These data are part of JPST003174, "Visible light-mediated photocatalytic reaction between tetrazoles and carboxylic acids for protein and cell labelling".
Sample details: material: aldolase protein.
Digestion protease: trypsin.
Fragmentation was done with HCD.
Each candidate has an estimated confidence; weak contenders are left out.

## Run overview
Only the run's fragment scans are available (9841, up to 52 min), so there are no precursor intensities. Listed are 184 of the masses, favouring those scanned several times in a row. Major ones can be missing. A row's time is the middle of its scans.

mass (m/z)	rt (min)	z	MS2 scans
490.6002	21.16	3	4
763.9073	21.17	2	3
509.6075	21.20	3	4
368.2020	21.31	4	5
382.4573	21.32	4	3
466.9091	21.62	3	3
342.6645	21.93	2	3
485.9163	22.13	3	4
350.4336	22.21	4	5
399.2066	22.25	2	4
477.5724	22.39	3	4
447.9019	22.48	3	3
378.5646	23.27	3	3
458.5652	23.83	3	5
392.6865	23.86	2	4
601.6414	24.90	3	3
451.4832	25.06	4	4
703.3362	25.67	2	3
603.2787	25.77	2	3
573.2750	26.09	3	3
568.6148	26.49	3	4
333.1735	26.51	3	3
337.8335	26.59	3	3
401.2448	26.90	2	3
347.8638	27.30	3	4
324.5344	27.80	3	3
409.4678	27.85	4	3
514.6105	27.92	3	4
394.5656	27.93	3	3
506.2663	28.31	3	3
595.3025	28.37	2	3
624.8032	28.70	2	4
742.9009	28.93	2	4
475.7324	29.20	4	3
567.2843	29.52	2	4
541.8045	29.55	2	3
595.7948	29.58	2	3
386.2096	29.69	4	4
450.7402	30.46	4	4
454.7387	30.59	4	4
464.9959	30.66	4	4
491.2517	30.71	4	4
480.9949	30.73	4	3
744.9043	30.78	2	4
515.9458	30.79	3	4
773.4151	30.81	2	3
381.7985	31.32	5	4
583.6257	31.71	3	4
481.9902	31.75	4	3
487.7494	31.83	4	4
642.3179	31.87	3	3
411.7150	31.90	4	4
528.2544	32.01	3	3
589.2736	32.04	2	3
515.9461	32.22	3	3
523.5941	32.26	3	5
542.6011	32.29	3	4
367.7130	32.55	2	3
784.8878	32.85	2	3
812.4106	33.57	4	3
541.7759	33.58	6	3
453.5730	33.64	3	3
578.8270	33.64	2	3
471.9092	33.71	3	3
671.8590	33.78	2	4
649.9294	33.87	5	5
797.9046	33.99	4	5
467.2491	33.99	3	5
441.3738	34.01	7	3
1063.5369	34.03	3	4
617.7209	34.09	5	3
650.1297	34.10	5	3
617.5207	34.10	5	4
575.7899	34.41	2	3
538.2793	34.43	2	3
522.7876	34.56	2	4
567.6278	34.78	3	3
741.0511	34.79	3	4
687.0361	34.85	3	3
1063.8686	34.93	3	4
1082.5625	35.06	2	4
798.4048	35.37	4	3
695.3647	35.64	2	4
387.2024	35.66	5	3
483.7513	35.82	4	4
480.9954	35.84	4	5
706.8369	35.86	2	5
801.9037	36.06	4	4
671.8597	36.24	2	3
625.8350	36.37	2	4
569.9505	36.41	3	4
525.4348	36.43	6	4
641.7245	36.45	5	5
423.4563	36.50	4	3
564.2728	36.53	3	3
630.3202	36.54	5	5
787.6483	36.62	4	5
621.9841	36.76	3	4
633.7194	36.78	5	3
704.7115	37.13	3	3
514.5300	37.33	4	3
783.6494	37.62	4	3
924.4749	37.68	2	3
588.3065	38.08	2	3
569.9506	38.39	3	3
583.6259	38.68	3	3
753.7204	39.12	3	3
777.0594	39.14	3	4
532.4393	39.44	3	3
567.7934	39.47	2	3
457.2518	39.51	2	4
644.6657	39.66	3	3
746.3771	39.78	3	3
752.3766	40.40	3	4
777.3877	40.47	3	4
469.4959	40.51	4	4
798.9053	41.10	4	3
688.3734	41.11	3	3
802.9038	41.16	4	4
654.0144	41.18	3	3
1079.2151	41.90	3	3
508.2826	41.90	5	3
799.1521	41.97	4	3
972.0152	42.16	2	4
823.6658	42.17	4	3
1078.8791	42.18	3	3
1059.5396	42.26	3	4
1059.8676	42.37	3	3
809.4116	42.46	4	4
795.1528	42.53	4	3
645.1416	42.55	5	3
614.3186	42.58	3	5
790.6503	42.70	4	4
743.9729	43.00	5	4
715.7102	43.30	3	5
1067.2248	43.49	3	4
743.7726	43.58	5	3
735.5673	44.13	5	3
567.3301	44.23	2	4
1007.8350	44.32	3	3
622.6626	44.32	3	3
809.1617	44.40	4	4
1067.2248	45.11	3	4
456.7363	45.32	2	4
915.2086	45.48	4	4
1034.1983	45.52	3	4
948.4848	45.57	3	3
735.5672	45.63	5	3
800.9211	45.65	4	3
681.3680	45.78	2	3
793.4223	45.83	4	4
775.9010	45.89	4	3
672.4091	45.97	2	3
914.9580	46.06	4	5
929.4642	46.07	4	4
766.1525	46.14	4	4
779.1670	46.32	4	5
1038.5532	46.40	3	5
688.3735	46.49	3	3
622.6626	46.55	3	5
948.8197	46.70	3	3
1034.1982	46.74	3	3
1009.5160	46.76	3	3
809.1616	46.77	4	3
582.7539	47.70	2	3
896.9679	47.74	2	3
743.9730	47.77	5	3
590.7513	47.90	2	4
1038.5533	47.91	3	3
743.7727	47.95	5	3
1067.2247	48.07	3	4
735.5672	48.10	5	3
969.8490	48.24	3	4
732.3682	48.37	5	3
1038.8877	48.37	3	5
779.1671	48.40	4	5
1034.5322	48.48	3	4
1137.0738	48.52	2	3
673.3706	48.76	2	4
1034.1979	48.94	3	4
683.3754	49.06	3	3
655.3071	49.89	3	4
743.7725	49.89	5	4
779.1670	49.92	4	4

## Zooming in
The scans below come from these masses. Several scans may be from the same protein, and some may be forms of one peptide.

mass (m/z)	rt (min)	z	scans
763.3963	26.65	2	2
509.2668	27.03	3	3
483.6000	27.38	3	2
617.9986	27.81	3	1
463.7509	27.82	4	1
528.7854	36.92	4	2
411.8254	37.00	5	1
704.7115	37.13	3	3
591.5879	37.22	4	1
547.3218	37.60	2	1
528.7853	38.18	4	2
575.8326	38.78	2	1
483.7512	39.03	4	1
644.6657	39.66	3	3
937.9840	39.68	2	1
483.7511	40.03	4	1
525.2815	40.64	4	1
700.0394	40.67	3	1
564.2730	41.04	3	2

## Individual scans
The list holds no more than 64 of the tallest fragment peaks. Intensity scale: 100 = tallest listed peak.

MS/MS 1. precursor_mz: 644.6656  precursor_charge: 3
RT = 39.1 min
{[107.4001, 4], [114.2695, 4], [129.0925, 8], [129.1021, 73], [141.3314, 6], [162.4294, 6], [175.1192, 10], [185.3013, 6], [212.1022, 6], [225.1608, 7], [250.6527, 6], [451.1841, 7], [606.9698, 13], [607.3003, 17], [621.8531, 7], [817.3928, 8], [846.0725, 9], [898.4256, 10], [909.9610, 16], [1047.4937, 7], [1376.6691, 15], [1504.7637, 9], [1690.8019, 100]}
Proposed peptides:
1. LKGEMMDLQH[Carbamidomethyl]GSLFLR	unlikely, 15%
2. LKGE[Carbamidomethyl]MMDLQHGSLFLR	unlikely, 5%
3. LK[Carbamidomethyl]GEMMDLQHGSLFLR	unlikely, 5%
4. LKGEMMD[Carbamidomethyl]LQHGSLFLR	unlikely, 5%
These differ only in where the modification sits.
From: L-lactate dehydrogenase A chain (LDHA, P13491), if the peptide is right
Fragment matches (first sequence):
- 175.1192: y1
- 225.1608: b2-NH3
- 606.9698: y15^3
- 607.3003: y15^3 isotope
- 817.3928: y13^2
- 909.9610: y15^2
- 1504.7637: y12
- 1690.8019: y14

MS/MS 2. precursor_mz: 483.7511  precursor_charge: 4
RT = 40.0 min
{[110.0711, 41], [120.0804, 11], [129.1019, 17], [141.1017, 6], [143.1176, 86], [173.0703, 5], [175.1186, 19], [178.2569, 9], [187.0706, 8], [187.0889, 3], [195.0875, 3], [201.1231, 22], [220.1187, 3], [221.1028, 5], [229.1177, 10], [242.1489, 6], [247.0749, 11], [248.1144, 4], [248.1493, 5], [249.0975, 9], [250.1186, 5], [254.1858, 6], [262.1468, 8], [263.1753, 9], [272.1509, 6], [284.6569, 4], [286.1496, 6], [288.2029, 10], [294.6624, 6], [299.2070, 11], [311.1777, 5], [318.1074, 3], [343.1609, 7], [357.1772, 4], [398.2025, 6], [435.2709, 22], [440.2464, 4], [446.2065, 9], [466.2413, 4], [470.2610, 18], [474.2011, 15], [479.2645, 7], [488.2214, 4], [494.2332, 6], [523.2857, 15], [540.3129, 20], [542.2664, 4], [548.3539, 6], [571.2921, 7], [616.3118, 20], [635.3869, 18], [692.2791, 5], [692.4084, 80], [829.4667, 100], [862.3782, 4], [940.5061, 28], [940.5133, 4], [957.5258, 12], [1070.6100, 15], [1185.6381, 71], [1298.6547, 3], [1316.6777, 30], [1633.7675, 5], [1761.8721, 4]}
Proposed peptides:
1. LK[Carbamidomethyl]GEMMDLQHGSLFLR	possible, 40%
2. [Carbamidomethyl]-LKGEMMDLQHGSLFLR	unlikely, 35%
3. LKGE[Carbamidomethyl]MMDLQHGSLFLR	unlikely, 10%
These differ only in where the modification sits.
From: L-lactate dehydrogenase A chain (LDHA, P13491)
Fragment matches (first sequence):
- 110.0711: imm H
- 120.0804: imm F
- 141.1017: b2-H2O^2
- 175.1186: y1
- 187.0706: internal GE
- 195.0875: internal HG
- 201.1231: internal SL
- 229.1177: internal DL
- 242.1489: internal LQ
- 247.0749: internal MD
- 288.2029: y2
- 299.2070: b2
- 357.1772: internal DLQ
- 435.2709: y3
- 470.2610: y8-H2O^2
- 479.2645: y8^2
- 494.2332: internal DLQH
- 548.3539: y4
- 616.3118: b5
- 635.3869: y5
- 692.4084: y6
- 829.4667: y7
- 862.3782: b7
- 940.5061: y8-NH3
- 957.5258: y8
- 1070.6100: y9
- 1185.6381: y10
- 1298.6547: y11-H2O
- 1316.6777: y11
- 1633.7675: y14

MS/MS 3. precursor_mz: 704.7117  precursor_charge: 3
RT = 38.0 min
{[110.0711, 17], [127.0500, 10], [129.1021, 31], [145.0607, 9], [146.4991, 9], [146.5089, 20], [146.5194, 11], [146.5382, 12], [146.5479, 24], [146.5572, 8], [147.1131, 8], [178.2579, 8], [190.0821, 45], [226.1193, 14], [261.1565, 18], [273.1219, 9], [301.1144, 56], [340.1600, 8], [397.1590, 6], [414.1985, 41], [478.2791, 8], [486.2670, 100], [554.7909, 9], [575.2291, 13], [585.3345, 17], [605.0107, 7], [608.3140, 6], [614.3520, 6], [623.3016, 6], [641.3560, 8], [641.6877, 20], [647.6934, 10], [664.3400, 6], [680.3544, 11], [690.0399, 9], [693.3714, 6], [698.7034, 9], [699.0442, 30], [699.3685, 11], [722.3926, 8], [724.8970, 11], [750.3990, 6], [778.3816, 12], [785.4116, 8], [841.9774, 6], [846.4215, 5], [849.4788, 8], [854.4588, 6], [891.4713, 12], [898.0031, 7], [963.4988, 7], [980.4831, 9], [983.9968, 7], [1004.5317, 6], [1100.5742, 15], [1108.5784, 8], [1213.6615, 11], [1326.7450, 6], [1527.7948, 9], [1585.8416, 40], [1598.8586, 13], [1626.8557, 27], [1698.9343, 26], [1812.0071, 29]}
Proposed peptides:
1. [Carbamidomethyl]-DQLIHNLLKEEHVPQNK	likely, 70%
2. D[Carbamidomethyl]QLIHNLLKEEHVPQNK	unlikely, 5%
These differ only in where the modification sits.
From: L-lactate dehydrogenase A chain (LDHA, P13491), if the peptide is right
Fragment matches (first sequence):
- 110.0711: imm H
- 129.1021: y1-H2O
- 145.0607: a1
- 147.1131: y1
- 226.1193: internal PQ
- 261.1565: y2
- 273.1219: a2
- 301.1144: b2
- 340.1600: internal PQN
- 414.1985: b3
- 478.2791: internal LIHN
- 486.2670: y4
- 554.7909: y9^2
- 585.3345: y5
- 664.3400: b5
- 698.7034: parent-H2O^3
- 699.0442: parent-NH3^3
- 722.3926: y6
- 724.8970: y12^2
- 778.3816: b6
- 891.4713: b7
- 898.0031: y15-NH3^2
- 980.4831: y8
- 1108.5784: y9
- 1527.7948: b12
- 1585.8416: y13
- 1598.8586: a13
- 1626.8557: b13
- 1698.9343: y14
- 1812.0071: y15

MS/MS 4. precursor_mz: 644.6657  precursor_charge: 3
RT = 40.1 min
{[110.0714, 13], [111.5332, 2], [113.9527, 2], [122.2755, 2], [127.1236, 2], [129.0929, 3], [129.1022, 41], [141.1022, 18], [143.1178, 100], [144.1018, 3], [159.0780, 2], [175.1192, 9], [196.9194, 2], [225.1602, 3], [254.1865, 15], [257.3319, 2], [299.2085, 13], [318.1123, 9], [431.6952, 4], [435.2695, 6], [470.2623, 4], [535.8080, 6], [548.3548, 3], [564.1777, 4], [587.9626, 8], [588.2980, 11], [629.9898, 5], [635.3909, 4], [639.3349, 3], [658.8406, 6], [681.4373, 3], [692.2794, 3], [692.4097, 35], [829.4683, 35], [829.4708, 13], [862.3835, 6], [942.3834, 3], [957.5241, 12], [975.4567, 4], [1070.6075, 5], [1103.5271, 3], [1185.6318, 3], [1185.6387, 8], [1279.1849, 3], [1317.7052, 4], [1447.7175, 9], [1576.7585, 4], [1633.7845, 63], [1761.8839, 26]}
Proposed peptides:
1. LK[Carbamidomethyl]GEMMDLQHGSLFLR	likely, 65%
2. [Carbamidomethyl]-LKGEMMDLQHGSLFLR	unlikely, 20%
These differ only in where the modification sits.
From: L-lactate dehydrogenase A chain (LDHA, P13491)
Fragment matches (first sequence):
- 110.0714: imm H
- 141.1022: b2-H2O^2
- 175.1192: y1
- 299.2085: b2
- 318.1123: internal GEM
- 431.6952: b7^2
- 435.2695: y3
- 470.2623: y8-H2O^2
- 535.8080: y9^2
- 548.3548: y4
- 635.3909: y5
- 658.8406: y11^2
- 692.4097: y6
- 829.4683: y7
- 862.3835: b7
- 957.5241: y8
- 975.4567: b8
- 1070.6075: y9
- 1103.5271: b9
- 1185.6387: y10
- 1447.7175: y12
- 1576.7585: y13
- 1633.7845: y14

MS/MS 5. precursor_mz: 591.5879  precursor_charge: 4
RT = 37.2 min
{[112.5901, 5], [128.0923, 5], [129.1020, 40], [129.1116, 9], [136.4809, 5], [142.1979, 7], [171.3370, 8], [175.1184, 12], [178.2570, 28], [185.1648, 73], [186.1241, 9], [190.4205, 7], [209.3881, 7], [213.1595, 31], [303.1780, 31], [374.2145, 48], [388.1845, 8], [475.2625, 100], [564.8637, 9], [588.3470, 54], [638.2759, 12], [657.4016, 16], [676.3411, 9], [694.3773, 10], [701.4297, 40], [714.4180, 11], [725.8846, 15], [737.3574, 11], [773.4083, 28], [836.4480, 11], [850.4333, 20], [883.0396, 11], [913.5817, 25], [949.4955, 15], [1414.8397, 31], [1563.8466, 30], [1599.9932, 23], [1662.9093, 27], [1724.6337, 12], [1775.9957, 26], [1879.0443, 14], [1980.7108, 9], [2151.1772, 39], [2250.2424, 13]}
Proposed peptides:
1. IVSGKDYSVTANSKLVIITAGAR	confident, 99%
From: L-lactate dehydrogenase A chain (LDHA, P13491)
Fragment matches:
- 175.1184: y1
- 185.1648: a2
- 186.1241: internal GK
- 213.1595: b2
- 303.1780: y3
- 374.2145: y4
- 388.1845: internal SGKD
- 475.2625: y5
- 564.8637: y11^2
- 588.3470: y6
- 657.4016: y13^2
- 701.4297: y7
- 725.8846: b14^2
- 773.4083: b15-H2O^2
- 850.4333: b8
- 913.5817: y9
- 949.4955: b9
- 1414.8397: y14
- 1563.8466: b15
- 1662.9093: b16
- 1775.9957: b17
- 1879.0443: y18
- 2151.1772: y21
- 2250.2424: y22

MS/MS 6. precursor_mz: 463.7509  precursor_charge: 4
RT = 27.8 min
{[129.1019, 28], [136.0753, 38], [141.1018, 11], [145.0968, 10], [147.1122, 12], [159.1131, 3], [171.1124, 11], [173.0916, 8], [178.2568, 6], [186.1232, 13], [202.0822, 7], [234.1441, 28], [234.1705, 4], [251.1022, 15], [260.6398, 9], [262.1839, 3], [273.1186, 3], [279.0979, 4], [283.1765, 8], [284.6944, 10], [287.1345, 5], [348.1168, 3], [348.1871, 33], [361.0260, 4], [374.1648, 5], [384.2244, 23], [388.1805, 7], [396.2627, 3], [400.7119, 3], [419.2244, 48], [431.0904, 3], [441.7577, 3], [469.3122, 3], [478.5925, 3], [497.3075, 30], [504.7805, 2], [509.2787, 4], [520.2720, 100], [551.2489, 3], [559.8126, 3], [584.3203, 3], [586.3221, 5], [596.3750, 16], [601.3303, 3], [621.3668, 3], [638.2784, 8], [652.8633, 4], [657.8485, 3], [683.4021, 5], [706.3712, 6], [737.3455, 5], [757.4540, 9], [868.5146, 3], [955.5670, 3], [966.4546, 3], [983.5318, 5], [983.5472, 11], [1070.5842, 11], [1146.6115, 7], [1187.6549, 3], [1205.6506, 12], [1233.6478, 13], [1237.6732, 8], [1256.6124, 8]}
Proposed peptides:
1. [Carbamidomethyl]-TPKIVSGKDYSVTANSK	likely, 70%
From: L-lactate dehydrogenase A chain (LDHA, P13491), if the peptide is right
Fragment matches:
- 129.1019: y1-H2O
- 136.0753: imm Y
- 145.0968: internal TA-CO
- 147.1122: y1
- 173.0916: internal TA
- 186.1232: internal GK
- 202.0822: internal NS
- 234.1441: y2
- 251.1022: internal YS
- 260.6398: y5^2
- 273.1186: internal ANS
- 279.0979: internal DY
- 287.1345: internal TAN
- 348.1871: y3
- 374.1648: internal TANS
- 384.2244: b3
- 388.1805: internal SGKD
- 419.2244: y4
- 469.3122: a4
- 478.5925: b13^3
- 497.3075: b4
- 520.2720: y5
- 596.3750: b5
- 601.3303: y6-H2O
- 657.8485: b12-H2O^2
- 683.4021: b6
- 706.3712: y7
- 868.5146: b8
- 966.4546: y9-H2O
- 983.5472: b9
- 1146.6115: b10
- 1205.6506: a11
- 1233.6478: b11
- 1256.6124: y12

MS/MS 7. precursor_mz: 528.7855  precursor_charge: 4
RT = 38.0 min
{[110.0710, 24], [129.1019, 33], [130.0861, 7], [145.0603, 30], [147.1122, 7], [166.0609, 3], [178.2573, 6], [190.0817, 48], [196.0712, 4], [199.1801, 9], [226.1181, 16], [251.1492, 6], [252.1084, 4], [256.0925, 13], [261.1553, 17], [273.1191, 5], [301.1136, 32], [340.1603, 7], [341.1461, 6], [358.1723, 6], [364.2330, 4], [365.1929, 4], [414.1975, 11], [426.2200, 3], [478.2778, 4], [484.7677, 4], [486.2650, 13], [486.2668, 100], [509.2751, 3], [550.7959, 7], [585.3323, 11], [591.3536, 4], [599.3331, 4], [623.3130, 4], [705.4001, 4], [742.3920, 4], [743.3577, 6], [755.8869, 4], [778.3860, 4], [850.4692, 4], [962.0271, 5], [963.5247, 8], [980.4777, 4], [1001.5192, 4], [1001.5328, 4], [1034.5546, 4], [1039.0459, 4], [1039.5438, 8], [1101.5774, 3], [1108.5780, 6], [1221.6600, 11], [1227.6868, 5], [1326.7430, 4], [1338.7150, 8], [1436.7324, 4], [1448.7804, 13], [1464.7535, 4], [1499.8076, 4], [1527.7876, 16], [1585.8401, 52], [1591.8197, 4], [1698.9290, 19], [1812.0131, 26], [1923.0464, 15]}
Proposed peptides:
1. [Carbamidomethyl]-DQLIHNLLKEEHVPQNK	likely, 65%
2. D[Carbamidomethyl]QLIHNLLKEEHVPQNK	unlikely, 10%
These differ only in where the modification sits.
From: L-lactate dehydrogenase A chain (LDHA, P13491), if the peptide is right
Fragment matches (first sequence):
- 110.0710: imm H
- 129.1019: y1-H2O
- 130.0861: y1-NH3
- 145.0603: a1
- 147.1122: y1
- 226.1181: internal PQ
- 251.1492: internal IH
- 252.1084: internal HN
- 261.1553: y2
- 273.1191: a2
- 301.1136: b2
- 340.1603: internal PQN
- 364.2330: internal LIH
- 365.1929: internal IHN
- 414.1975: b3
- 426.2200: y7^2
- 478.2778: internal LIHN
- 486.2668: y4
- 509.2751: b4-H2O
- 585.3323: y5
- 755.8869: b12-NH3^2
- 778.3860: b6
- 962.0271: y16-NH3^2
- 980.4777: y8
- 1108.5780: y9
- 1221.6600: y10
- 1448.7804: y12
- 1527.7876: b12
- 1585.8401: y13
- 1698.9290: y14
- 1812.0131: y15
- 1923.0464: y16-NH3

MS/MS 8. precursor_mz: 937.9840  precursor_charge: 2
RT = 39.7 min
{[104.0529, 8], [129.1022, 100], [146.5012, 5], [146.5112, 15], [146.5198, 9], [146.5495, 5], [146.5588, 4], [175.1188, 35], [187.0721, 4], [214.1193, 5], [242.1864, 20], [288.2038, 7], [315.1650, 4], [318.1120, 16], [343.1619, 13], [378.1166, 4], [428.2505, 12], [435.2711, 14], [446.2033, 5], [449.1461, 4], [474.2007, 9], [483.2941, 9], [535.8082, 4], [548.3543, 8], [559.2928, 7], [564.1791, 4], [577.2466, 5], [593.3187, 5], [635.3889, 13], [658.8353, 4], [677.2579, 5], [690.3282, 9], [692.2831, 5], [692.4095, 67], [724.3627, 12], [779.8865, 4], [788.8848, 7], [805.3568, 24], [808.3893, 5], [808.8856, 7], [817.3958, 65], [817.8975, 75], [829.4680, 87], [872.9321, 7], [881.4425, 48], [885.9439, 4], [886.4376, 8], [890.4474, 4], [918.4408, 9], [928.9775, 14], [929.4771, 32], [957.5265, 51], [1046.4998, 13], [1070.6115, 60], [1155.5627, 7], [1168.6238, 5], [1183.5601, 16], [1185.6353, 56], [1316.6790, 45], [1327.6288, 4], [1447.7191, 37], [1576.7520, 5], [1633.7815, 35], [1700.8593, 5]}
Proposed peptides:
1. LKGEMMDLQHGSLFLR	confident, 99%
From: L-lactate dehydrogenase A chain (LDHA, P13491)
Fragment matches:
- 104.0529: imm M
- 175.1188: y1
- 187.0721: internal GE
- 242.1864: b2
- 288.2038: y2
- 315.1650: internal KGE
- 318.1120: internal GEM
- 378.1166: internal MMD
- 428.2505: b4
- 435.2711: y3
- 446.2033: internal KGEM
- 535.8082: y9^2
- 548.3543: y4
- 559.2928: b5
- 593.3187: y10^2
- 635.3889: y5
- 690.3282: b6
- 692.4095: y6
- 724.3627: y12^2
- 779.8865: y13-H2O^2
- 788.8848: y13^2
- 805.3568: b7
- 808.3893: y14-H2O^2
- 808.8856: y14-NH3^2
- 817.3958: y14^2
- 817.8975: y14^2 isotope
- 829.4680: y7
- 872.9321: y15-NH3^2
- 881.4425: y15^2
- 890.4474: a8
- 918.4408: b8
- 928.9775: parent-H2O^2
- 929.4771: parent-NH3^2
- 957.5265: y8
- 1046.4998: b9
- 1070.6115: y9
- 1155.5627: a10
- 1183.5601: b10
- 1185.6353: y10
- 1316.6790: y11
- 1447.7191: y12
- 1576.7520: y13
- 1633.7815: y14
- 1700.8593: b15

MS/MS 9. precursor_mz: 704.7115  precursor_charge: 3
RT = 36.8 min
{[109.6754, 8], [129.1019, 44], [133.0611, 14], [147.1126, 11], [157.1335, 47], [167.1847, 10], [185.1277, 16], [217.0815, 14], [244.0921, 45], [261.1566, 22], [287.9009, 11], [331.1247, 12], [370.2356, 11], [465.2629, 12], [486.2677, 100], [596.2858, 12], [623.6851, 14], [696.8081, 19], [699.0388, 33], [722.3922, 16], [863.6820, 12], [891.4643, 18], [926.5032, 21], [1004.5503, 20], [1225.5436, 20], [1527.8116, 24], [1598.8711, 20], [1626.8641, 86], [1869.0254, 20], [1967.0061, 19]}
Proposed peptides:
1. DQLIH[Carbamidomethyl]NLLKEEHVPQNK	likely, 70%
From: L-lactate dehydrogenase A chain (LDHA, P13491), if the peptide is right
Fragment matches:
- 129.1019: y1-H2O
- 147.1126: y1
- 244.0921: b2
- 261.1566: y2
- 486.2677: y4
- 623.6851: y15^3
- 699.0388: parent-NH3^3
- 722.3922: y6
- 891.4643: b7
- 926.5032: b15^2
- 1004.5503: b8
- 1527.8116: b12
- 1598.8711: a13
- 1626.8641: b13
- 1869.0254: y15

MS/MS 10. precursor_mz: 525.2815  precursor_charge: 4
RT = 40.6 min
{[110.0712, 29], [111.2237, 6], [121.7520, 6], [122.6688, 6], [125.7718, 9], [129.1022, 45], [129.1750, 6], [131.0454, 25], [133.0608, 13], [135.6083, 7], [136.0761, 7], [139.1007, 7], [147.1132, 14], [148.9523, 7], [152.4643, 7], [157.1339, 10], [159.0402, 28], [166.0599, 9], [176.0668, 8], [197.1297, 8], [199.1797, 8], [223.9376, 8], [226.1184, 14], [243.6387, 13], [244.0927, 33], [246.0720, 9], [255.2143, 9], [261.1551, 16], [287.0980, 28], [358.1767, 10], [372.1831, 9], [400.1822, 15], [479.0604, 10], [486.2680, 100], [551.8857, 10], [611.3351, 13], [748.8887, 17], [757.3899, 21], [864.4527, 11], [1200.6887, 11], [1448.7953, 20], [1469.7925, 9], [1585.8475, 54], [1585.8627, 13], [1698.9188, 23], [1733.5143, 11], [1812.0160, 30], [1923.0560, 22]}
Proposed peptides:
1. [Carbamyl]-DQLIHNLLKEEHVPQNK	probable, 90%
From: L-lactate dehydrogenase A chain (LDHA, P13491)
Fragment matches:
- 110.0712: imm H
- 129.1022: y1-H2O
- 131.0454: a1
- 147.1132: y1
- 159.0402: b1
- 197.1297: internal VP
- 226.1184: internal PQ
- 243.6387: y4^2
- 261.1551: y2
- 287.0980: b2
- 372.1831: a3
- 400.1822: b3
- 486.2680: y4
- 611.3351: y10^2
- 748.8887: b12-NH3^2
- 757.3899: b12^2
- 1448.7953: y12
- 1585.8475: y13
- 1698.9188: y14
- 1812.0160: y15
- 1923.0560: y16-NH3

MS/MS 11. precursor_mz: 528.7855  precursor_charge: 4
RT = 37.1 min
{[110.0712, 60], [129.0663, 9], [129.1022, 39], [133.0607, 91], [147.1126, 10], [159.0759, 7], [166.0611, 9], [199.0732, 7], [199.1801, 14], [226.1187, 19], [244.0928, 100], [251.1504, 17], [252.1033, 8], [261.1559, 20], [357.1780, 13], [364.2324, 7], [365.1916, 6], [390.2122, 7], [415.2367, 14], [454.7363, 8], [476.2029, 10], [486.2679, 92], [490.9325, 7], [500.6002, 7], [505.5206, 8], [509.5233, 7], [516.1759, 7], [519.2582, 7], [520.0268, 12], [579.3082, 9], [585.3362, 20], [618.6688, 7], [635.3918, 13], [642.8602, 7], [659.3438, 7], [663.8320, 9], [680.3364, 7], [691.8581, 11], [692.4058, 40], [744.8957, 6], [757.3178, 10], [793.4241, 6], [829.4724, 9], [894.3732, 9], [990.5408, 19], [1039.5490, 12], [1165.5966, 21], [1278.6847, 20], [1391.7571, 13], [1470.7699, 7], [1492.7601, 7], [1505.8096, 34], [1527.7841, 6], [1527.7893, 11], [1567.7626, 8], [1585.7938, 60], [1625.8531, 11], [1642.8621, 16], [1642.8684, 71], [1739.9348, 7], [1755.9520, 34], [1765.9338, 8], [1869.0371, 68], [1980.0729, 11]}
Against scan 10, this peptide measures about 14.02 Da heavier. Shared peaks include scan 10's y1, y2 and y4.
Proposed peptides:
1. DQLIHNLLKEEH[Carbamidomethyl]VPQNK	likely, 70%
From: L-lactate dehydrogenase A chain (LDHA, P13491), if the peptide is right
Fragment matches:
- 110.0712: imm H
- 129.1022: y1-H2O
- 147.1126: y1
- 226.1187: internal PQ
- 244.0928: b2
- 251.1504: internal IH
- 261.1559: y2
- 357.1780: b3
- 364.2324: internal LIH
- 365.1916: internal IHN
- 390.2122: y6^2
- 454.7363: y7^2
- 486.2679: y4
- 519.2582: y8^2
- 585.3362: y5
- 744.8957: y12-NH3^2
- 990.5408: y16-NH3^2
- 1165.5966: y9
- 1278.6847: y10
- 1391.7571: y11
- 1505.8096: y12
- 1527.7893: b12
- 1625.8531: y13-NH3
- 1642.8684: y13
- 1755.9520: y14
- 1869.0371: y15
- 1980.0729: y16-NH3

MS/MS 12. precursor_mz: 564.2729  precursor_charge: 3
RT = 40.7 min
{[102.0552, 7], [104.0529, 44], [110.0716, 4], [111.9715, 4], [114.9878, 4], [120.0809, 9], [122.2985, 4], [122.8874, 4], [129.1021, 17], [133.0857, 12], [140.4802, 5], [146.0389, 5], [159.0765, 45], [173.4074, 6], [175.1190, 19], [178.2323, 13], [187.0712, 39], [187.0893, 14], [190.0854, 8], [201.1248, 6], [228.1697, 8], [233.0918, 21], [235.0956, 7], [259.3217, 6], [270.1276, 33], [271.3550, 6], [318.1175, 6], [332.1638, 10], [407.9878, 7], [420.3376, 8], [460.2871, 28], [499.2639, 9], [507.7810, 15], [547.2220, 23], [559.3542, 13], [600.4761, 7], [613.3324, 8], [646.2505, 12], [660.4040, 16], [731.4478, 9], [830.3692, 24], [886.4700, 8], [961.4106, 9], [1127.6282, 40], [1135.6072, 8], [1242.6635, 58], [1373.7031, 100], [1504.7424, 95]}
Proposed peptides:
1. GEMMDLQH[Carbamidomethyl]GSLFLR	unlikely, 35%
From: L-lactate dehydrogenase A chain (LDHA, P13491), if the peptide is right
Fragment matches:
- 102.0552: imm E
- 104.0529: imm M
- 110.0716: imm H
- 120.0809: imm F
- 159.0765: a2
- 175.1190: y1
- 187.0712: b2
- 201.1248: internal SL
- 318.1175: b3
- 499.2639: y8-NH3^2
- 507.7810: y8^2
- 1127.6282: y9
- 1242.6635: y10
- 1373.7031: y11
- 1504.7424: y12

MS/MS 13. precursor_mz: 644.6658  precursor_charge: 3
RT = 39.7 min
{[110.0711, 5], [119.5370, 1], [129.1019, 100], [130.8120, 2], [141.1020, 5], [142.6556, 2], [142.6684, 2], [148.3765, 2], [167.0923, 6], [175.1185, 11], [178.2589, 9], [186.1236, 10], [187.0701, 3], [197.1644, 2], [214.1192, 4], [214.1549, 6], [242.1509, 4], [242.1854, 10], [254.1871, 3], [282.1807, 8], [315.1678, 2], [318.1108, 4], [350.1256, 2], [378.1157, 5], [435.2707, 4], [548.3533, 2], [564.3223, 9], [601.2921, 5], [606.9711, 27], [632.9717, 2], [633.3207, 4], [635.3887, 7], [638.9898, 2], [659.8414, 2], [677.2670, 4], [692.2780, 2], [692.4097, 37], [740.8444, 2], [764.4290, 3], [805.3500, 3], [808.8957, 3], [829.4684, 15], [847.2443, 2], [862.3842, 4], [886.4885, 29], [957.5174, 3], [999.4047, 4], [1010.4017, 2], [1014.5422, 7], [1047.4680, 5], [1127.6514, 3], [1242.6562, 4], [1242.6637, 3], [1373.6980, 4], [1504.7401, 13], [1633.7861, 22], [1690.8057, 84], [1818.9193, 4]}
Compared with scan 8, the neutral mass is about 57.02 Da heavier. The peaks in common include scan 8's b2, b7, y1, y3, y4, y5 and y6. Moved by the same mass, divided by the ion's charge: scan 8's y7 to 886.4885, y8 to 1014.5422, y9^2 to 564.3223, y10 to 1242.6562, y11 to 1373.6980.
Proposed peptides:
1. LKGEMMDLQH[Carbamidomethyl]GSLFLR	likely, 70%
From: L-lactate dehydrogenase A chain (LDHA, P13491), if the peptide is right
Fragment matches:
- 110.0711: imm H
- 141.1020: b3-H2O^2
- 175.1185: y1
- 186.1236: internal KG
- 187.0701: internal GE
- 214.1549: internal LQ-CO
- 242.1509: internal LQ
- 242.1854: b2
- 282.1807: b3-NH3
- 315.1678: internal KGE
- 318.1108: internal GEM
- 378.1157: internal MMD
- 435.2707: y3
- 548.3533: y4
- 564.3223: y9^2
- 606.9711: y15^3
- 635.3887: y5
- 638.9898: parent-NH3^3
- 692.4097: y6
- 740.8444: b13-NH3^2
- 805.3500: b7
- 886.4885: y7
- 1014.5422: y8
- 1242.6562: y10
- 1373.6980: y11
- 1504.7401: y12
- 1633.7861: y13
- 1690.8057: y14
- 1818.9193: y15

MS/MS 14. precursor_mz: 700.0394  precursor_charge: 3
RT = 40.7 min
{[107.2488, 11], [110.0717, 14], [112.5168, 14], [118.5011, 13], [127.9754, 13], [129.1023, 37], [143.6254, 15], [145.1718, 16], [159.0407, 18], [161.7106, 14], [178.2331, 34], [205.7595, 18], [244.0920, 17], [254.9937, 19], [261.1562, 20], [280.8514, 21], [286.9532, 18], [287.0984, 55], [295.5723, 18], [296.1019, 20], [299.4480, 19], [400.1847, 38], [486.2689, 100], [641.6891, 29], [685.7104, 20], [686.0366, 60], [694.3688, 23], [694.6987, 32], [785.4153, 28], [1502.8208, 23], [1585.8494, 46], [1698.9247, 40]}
Proposed peptides:
1. [Carbamyl]-DQLIHNLLKEEHVPQNK	possible, 40%
From: L-lactate dehydrogenase A chain (LDHA, P13491), if the peptide is right
Fragment matches:
- 110.0717: imm H
- 129.1023: y1-H2O
- 159.0407: b1
- 261.1562: y2
- 287.0984: b2
- 400.1847: b3
- 486.2689: y4
- 694.3688: parent-NH3^3
- 694.6987: parent-NH3^3 isotope
- 1585.8494: y13
- 1698.9247: y14

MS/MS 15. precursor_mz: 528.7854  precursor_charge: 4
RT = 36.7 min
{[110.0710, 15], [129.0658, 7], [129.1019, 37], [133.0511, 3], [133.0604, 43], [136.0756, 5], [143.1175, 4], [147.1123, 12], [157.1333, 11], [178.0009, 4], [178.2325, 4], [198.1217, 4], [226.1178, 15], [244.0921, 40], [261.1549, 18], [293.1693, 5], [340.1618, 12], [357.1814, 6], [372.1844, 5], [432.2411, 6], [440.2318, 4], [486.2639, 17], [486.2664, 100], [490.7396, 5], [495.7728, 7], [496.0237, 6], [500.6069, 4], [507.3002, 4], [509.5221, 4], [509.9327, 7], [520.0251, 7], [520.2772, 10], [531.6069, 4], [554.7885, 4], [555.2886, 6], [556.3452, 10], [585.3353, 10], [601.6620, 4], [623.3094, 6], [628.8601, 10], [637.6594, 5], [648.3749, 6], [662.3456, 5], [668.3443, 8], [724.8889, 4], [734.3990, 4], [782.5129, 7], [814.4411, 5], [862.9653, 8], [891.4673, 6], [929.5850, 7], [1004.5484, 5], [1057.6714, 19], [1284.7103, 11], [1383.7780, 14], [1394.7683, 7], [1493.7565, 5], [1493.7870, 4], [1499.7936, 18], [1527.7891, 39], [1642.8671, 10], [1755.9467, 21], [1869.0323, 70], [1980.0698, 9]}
Against scan 10, this peptide measures about 14.02 Da heavier. The peaks in common include that scan's y1, y2 and y4.
Proposed peptides:
1. DQLIH[Carbamidomethyl]NLLKEEHVPQNK	probable, 90%
From: L-lactate dehydrogenase A chain (LDHA, P13491)
Fragment matches:
- 110.0710: imm H
- 129.1019: y1-H2O
- 147.1123: y1
- 198.1217: internal PQ-CO
- 226.1178: internal PQ
- 244.0921: b2
- 261.1549: y2
- 293.1693: y5^2
- 340.1618: internal PQN
- 372.1844: y3-NH3
- 486.2664: y4
- 490.7396: y8^2
- 509.9327: b12^3
- 554.7885: y9^2
- 585.3353: y5
- 724.8889: y12^2
- 891.4673: b7
- 1004.5484: b8
- 1499.7936: a12
- 1527.7891: b12
- 1642.8671: y13
- 1755.9467: y14
- 1869.0323: y15
- 1980.0698: y16-NH3

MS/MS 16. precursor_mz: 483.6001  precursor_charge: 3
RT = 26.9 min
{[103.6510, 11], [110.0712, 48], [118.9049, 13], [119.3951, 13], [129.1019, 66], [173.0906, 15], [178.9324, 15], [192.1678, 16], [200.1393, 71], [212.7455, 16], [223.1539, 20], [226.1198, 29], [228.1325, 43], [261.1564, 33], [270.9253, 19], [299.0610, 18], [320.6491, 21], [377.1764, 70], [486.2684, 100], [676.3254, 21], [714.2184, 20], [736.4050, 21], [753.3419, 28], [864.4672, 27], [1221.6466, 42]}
Against scan 15, this peptide measures about 663.33 Da lighter. The peaks in common include that scan's y2 and y4. Shifted by that mass: that scan's b7 to 228.1325 (b2 here), b12 to 864.4672 (b7 here).
Proposed peptides:
1. NLLKEEHVPQNK	likely, 75%
From: L-lactate dehydrogenase A chain (LDHA, P13491), if the peptide is right
Fragment matches:
- 110.0712: imm H
- 129.1019: y1-H2O
- 200.1393: a2
- 226.1198: internal PQ
- 228.1325: b2
- 261.1564: y2
- 486.2684: y4
- 864.4672: b7
- 1221.6466: y10

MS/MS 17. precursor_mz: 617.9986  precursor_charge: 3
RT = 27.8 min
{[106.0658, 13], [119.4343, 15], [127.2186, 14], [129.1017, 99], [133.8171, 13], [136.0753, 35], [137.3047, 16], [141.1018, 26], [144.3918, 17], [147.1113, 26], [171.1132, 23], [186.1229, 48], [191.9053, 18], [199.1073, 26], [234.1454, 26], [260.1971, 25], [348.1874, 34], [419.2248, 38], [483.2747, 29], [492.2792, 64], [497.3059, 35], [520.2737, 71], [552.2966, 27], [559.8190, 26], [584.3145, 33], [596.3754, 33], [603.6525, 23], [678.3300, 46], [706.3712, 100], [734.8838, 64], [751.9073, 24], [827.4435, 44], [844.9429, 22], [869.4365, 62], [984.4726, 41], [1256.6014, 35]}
Proposed peptides:
1. TPK[Carbamidomethyl]IVSGKDYSVTANSK	probable, 90%
From: L-lactate dehydrogenase A chain (LDHA, P13491)
Fragment matches:
- 129.1017: y1-H2O
- 136.0753: imm Y
- 147.1113: y1
- 171.1132: a2
- 186.1229: internal GK
- 199.1073: b2
- 234.1454: y2
- 348.1874: y3
- 419.2248: y4
- 483.2747: b9-H2O^2
- 492.2792: b9^2
- 497.3059: b4
- 520.2737: y5
- 584.3145: y16^3
- 596.3754: b5
- 706.3712: y7
- 734.8838: y14^2
- 827.4435: y15^2
- 869.4365: y8
- 984.4726: y9
- 1256.6014: y12

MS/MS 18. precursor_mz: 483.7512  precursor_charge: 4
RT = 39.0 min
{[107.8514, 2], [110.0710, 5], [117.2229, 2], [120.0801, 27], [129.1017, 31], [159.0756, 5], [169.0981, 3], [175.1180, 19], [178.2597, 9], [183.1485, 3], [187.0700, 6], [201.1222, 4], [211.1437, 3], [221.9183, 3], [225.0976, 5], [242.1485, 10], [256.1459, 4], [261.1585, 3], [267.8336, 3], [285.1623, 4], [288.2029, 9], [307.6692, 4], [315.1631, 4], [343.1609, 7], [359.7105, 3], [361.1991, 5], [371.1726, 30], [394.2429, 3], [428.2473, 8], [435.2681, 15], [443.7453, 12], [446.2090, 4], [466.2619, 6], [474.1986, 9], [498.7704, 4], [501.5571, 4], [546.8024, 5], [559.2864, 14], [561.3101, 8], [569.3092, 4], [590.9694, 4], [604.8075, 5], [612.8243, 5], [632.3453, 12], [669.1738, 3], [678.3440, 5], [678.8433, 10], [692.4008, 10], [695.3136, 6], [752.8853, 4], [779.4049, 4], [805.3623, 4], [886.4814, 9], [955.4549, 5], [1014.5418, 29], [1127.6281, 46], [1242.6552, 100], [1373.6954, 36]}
Compared with scan 8, the neutral mass is about 57.02 Da heavier. The peaks in common include that scan's b4, b5, b7, y1, y2, y3 and y6. Shifted by that mass: scan 8's y7 to 886.4814, y8 to 1014.5418, y9 to 1127.6281, y10 to 1242.6552, y11 to 1373.6954.
Proposed peptides:
1. LKGEMMDLQH[Carbamidomethyl]GSLFLR	likely, 75%
From: L-lactate dehydrogenase A chain (LDHA, P13491), if the peptide is right
Fragment matches:
- 110.0710: imm H
- 120.0801: imm F
- 159.0756: internal GE-CO
- 175.1180: y1
- 187.0700: internal GE
- 201.1222: internal SL
- 242.1485: internal LQ
- 261.1585: internal LF
- 288.2029: y2
- 315.1631: internal KGE
- 428.2473: b4
- 435.2681: y3
- 443.7453: y7^2
- 498.7704: y8-H2O^2
- 559.2864: b5
- 612.8243: y10-H2O^2
- 678.3440: y11-H2O^2
- 678.8433: y11-NH3^2
- 692.4008: y6
- 805.3623: b7
- 886.4814: y7
- 1014.5418: y8
- 1127.6281: y9
- 1242.6552: y10
- 1373.6954: y11

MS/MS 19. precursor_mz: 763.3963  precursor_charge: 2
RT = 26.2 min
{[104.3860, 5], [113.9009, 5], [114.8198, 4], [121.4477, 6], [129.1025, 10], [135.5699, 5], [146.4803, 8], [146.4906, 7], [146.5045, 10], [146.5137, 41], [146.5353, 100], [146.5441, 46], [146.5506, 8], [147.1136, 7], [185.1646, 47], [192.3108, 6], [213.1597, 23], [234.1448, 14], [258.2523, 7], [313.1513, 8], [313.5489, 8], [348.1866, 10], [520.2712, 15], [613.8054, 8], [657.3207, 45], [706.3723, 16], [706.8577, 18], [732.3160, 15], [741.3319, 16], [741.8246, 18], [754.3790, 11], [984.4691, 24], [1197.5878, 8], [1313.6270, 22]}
Relative to scan 17, this peptide measures about 326.20 Da lighter. Recurring here: that scan's y1, y2, y3, y5, y7 and y9.
Proposed peptides:
1. IVSGK[Carbamidomethyl]DYSVTANSK	likely, 70%
From: L-lactate dehydrogenase A chain (LDHA, P13491), if the peptide is right
Fragment matches:
- 129.1025: y1-H2O
- 147.1136: y1
- 185.1646: a2
- 213.1597: b2
- 234.1448: y2
- 348.1866: y3
- 520.2712: y5
- 613.8054: y11^2
- 657.3207: y12^2
- 706.3723: y7
- 706.8577: y13^2
- 754.3790: parent-H2O^2
- 984.4691: y9
- 1313.6270: y12

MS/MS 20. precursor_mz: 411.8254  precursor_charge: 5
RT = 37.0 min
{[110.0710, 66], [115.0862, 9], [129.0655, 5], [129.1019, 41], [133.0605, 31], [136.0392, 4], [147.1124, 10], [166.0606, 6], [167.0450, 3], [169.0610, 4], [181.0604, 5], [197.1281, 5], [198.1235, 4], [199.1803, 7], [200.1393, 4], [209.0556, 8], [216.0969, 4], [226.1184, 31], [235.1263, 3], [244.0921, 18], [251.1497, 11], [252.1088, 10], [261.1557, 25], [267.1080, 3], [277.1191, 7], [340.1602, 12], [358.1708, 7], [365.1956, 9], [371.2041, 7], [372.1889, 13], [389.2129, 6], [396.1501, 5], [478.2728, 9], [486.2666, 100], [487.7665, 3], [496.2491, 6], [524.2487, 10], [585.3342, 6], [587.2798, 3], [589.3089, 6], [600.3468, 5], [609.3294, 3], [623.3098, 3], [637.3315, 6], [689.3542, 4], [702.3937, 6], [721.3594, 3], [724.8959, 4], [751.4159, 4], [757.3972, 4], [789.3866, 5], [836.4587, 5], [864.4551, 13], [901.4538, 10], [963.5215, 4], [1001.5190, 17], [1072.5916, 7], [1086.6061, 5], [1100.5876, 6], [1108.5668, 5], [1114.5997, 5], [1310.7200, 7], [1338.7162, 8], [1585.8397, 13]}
Compared with scan 15, the neutral mass is about 57.02 Da lighter. Shared peaks include that scan's b2, y1, y2, y4, y5 and y12^2. Shifted by that mass: that scan's y13 to 1585.8397.
Proposed peptides:
1. DQLIHNLLKEEHVPQNK	confident, 99%
From: L-lactate dehydrogenase A chain (LDHA, P13491)
Fragment matches:
- 110.0710: imm H
- 129.1019: y1-H2O
- 147.1124: y1
- 197.1281: internal VP
- 198.1235: internal PQ-CO
- 216.0969: a2
- 226.1184: internal PQ
- 235.1263: y4-NH3^2
- 244.0921: b2
- 251.1497: internal IH
- 252.1088: internal HN
- 261.1557: y2
- 267.1080: internal EH
- 340.1602: internal PQN
- 371.2041: y3-H2O
- 372.1889: y3-NH3
- 389.2129: y3
- 396.1501: internal EEH
- 478.2728: internal LIHN
- 486.2666: y4
- 524.2487: internal KEEH
- 585.3342: y5
- 589.3089: b5-H2O
- 721.3594: b6
- 724.8959: y12^2
- 1108.5668: y9
- 1585.8397: y13

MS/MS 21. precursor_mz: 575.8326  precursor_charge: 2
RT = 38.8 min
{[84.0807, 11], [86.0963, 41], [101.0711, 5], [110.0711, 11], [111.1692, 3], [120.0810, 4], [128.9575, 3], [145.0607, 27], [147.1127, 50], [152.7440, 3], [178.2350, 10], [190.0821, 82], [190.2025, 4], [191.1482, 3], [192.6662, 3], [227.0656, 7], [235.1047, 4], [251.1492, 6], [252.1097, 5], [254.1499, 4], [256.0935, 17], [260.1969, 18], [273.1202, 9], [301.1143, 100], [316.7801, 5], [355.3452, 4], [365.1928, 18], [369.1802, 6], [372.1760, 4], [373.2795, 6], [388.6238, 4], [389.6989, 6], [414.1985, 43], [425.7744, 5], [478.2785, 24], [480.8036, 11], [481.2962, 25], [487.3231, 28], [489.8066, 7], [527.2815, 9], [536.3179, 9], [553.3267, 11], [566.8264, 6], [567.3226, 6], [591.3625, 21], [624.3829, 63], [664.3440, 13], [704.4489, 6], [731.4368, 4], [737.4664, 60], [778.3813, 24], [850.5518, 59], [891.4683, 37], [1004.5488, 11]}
Compared with scan 15, this peptide measures about 961.46 Da lighter. Recurring here: that scan's b7, b8 and y1.
Proposed peptides:
1. [Carbamidomethyl]-DQLIHNLLK	likely, 75%
2. D[Carbamidomethyl]QLIHNLLK	unlikely, 15%
These differ only in where the modification sits.
From: L-lactate dehydrogenase A chain (LDHA, P13491)
Fragment matches (first sequence):
- 84.0807: imm K-NH3
- 86.0963: imm L/I
- 101.0711: imm Q
- 110.0711: imm H
- 145.0607: a1
- 147.1127: y1
- 251.1492: internal IH
- 252.1097: internal HN
- 260.1969: y2
- 273.1202: a2
- 301.1143: b2
- 365.1928: internal IHN
- 373.2795: y3
- 389.6989: b6^2
- 414.1985: b3
- 425.7744: y7^2
- 478.2785: internal LIHN
- 481.2962: y8-NH3^2
- 487.3231: y4
- 489.8066: y8^2
- 527.2815: b4
- 566.8264: parent-H2O^2
- 567.3226: parent-NH3^2
- 624.3829: y5
- 664.3440: b5
- 737.4664: y6
- 778.3813: b6
- 850.5518: y7
- 891.4683: b7
- 1004.5488: b8

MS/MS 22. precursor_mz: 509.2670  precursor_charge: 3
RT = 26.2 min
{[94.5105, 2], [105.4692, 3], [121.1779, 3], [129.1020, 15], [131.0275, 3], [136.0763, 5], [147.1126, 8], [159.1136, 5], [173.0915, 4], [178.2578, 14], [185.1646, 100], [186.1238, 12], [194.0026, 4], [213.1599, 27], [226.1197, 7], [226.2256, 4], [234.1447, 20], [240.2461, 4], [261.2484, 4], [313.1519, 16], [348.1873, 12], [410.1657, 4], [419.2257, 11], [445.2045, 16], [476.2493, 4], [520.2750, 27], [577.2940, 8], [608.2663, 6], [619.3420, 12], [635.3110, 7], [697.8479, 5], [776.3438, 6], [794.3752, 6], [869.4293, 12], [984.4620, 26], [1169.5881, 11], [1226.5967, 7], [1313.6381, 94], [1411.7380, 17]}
Compared with scan 17, this peptide measures about 326.19 Da lighter. Shared peaks include scan 17's y1, y2, y3, y4, y5, y8 and y9.
Proposed peptides:
1. IVSGK[Carbamidomethyl]DYSVTANSK	probable, 85%
From: L-lactate dehydrogenase A chain (LDHA, P13491)
Fragment matches:
- 129.1020: y1-H2O
- 136.0763: imm Y
- 147.1126: y1
- 173.0915: internal TA
- 185.1646: a2
- 213.1599: b2
- 234.1447: y2
- 348.1873: y3
- 419.2257: y4
- 445.2045: internal SGK[Carbamidomethyl]D
- 520.2750: y5
- 619.3420: y6
- 697.8479: y13-H2O^2
- 869.4293: y8
- 984.4620: y9
- 1169.5881: y10
- 1226.5967: y11
- 1313.6381: y12

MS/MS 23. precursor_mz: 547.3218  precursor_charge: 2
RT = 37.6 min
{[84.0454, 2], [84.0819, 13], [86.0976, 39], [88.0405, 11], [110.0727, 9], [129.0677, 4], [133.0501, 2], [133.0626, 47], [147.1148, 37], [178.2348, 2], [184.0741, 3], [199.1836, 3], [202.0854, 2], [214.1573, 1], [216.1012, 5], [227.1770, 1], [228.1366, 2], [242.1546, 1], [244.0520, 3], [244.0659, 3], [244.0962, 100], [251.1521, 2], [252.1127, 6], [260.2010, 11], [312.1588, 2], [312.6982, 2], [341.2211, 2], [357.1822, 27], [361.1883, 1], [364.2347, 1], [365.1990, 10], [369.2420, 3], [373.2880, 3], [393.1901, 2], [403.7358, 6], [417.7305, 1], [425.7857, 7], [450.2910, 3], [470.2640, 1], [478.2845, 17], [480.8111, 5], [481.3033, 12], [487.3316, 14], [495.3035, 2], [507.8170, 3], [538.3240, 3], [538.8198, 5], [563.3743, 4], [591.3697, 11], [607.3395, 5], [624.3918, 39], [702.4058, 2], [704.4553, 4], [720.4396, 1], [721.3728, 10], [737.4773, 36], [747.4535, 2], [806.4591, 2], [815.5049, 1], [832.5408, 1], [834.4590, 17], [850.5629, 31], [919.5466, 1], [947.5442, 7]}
Against scan 20, the neutral mass is about 961.46 Da lighter. Shared peaks include scan 20's b2, b6 and y1. Shifted by that mass: scan 20's y13 to 624.3918 (y5 here).
Proposed peptides:
1. DQLIHNLLK	confident, 99%
From: L-lactate dehydrogenase A chain (LDHA, P13491)
Fragment matches:
- 84.0454: imm Q-NH3
- 84.0819: imm K-NH3
- 86.0976: imm L/I
- 88.0405: a1
- 110.0727: imm H
- 147.1148: y1
- 199.1836: internal LI-CO
- 214.1573: internal QL-CO
- 216.1012: a2
- 227.1770: internal LI
- 228.1366: internal NL
- 242.1546: internal QL
- 244.0962: b2
- 251.1521: internal IH
- 252.1127: internal HN
- 260.2010: y2
- 312.6982: y5^2
- 341.2211: internal NLL
- 357.1822: b3
- 361.1883: b6^2
- 365.1990: internal IHN
- 369.2420: y6^2
- 373.2880: y3
- 417.7305: b7^2
- 425.7857: y7^2
- 470.2640: b4
- 478.2845: internal LIHN
- 481.3033: y8-NH3^2
- 487.3316: y4
- 538.3240: parent-H2O^2
- 538.8198: parent-NH3^2
- 624.3918: y5
- 721.3728: b6
- 737.4773: y6
- 806.4591: a7
- 834.4590: b7
- 850.5629: y7
- 919.5466: a8
- 947.5442: b8

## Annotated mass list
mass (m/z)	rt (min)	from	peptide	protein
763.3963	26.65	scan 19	IVSGK[Carbamidomethyl]DYSVTANSK (uncertain)	LDHA, if the peptide is right
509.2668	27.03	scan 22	IVSGK[Carbamidomethyl]DYSVTANSK	LDHA
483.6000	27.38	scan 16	NLLKEEHVPQNK (uncertain)	LDHA, if the peptide is right
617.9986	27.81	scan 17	TPK[Carbamidomethyl]IVSGKDYSVTANSK	LDHA
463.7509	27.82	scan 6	[Carbamidomethyl]-TPKIVSGKDYSVTANSK (uncertain)	LDHA, if the peptide is right
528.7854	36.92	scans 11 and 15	DQLIH[Carbamidomethyl]NLLKEEHVPQNK	LDHA
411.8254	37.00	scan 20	DQLIHNLLKEEHVPQNK	LDHA
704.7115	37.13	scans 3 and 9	[Carbamidomethyl]-DQLIHNLLKEEHVPQNK (uncertain)	LDHA, if the peptide is right
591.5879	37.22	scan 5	IVSGKDYSVTANSKLVIITAGAR	LDHA
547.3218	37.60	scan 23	DQLIHNLLK	LDHA
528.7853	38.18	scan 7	[Carbamidomethyl]-DQLIHNLLKEEHVPQNK (uncertain)	LDHA, if the peptide is right
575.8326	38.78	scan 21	[Carbamidomethyl]-DQLIHNLLK (site uncertain)	LDHA
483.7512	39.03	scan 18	LKGEMMDLQH[Carbamidomethyl]GSLFLR (uncertain)	LDHA, if the peptide is right
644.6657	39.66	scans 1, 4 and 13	LKGEMMDLQH[Carbamidomethyl]GSLFLR (uncertain)	LDHA, if the peptide is right
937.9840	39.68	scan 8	LKGEMMDLQHGSLFLR	LDHA
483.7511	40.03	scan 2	LK[Carbamidomethyl]GEMMDLQHGSLFLR (site uncertain)	LDHA
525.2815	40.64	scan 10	[Carbamyl]-DQLIHNLLKEEHVPQNK	LDHA
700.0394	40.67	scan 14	[Carbamyl]-DQLIHNLLKEEHVPQNK (only a guess)	LDHA, if the peptide is right
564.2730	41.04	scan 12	GEMMDLQH[Carbamidomethyl]GSLFLR (only a guess)	LDHA, if the peptide is right

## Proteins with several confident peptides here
- Scans 2, 4, 5, 8, 10, 15, 17, 20, 21, 22 and 23: 6 peptides of L-lactate dehydrogenase A chain (LDHA, P13491). These scans cover residues 6-22 and 58-99 of its 332 residues. Scans 1, 3, 6, 7, 9, 11, 12, 13, 14, 16, 18 and 19 may belong here too.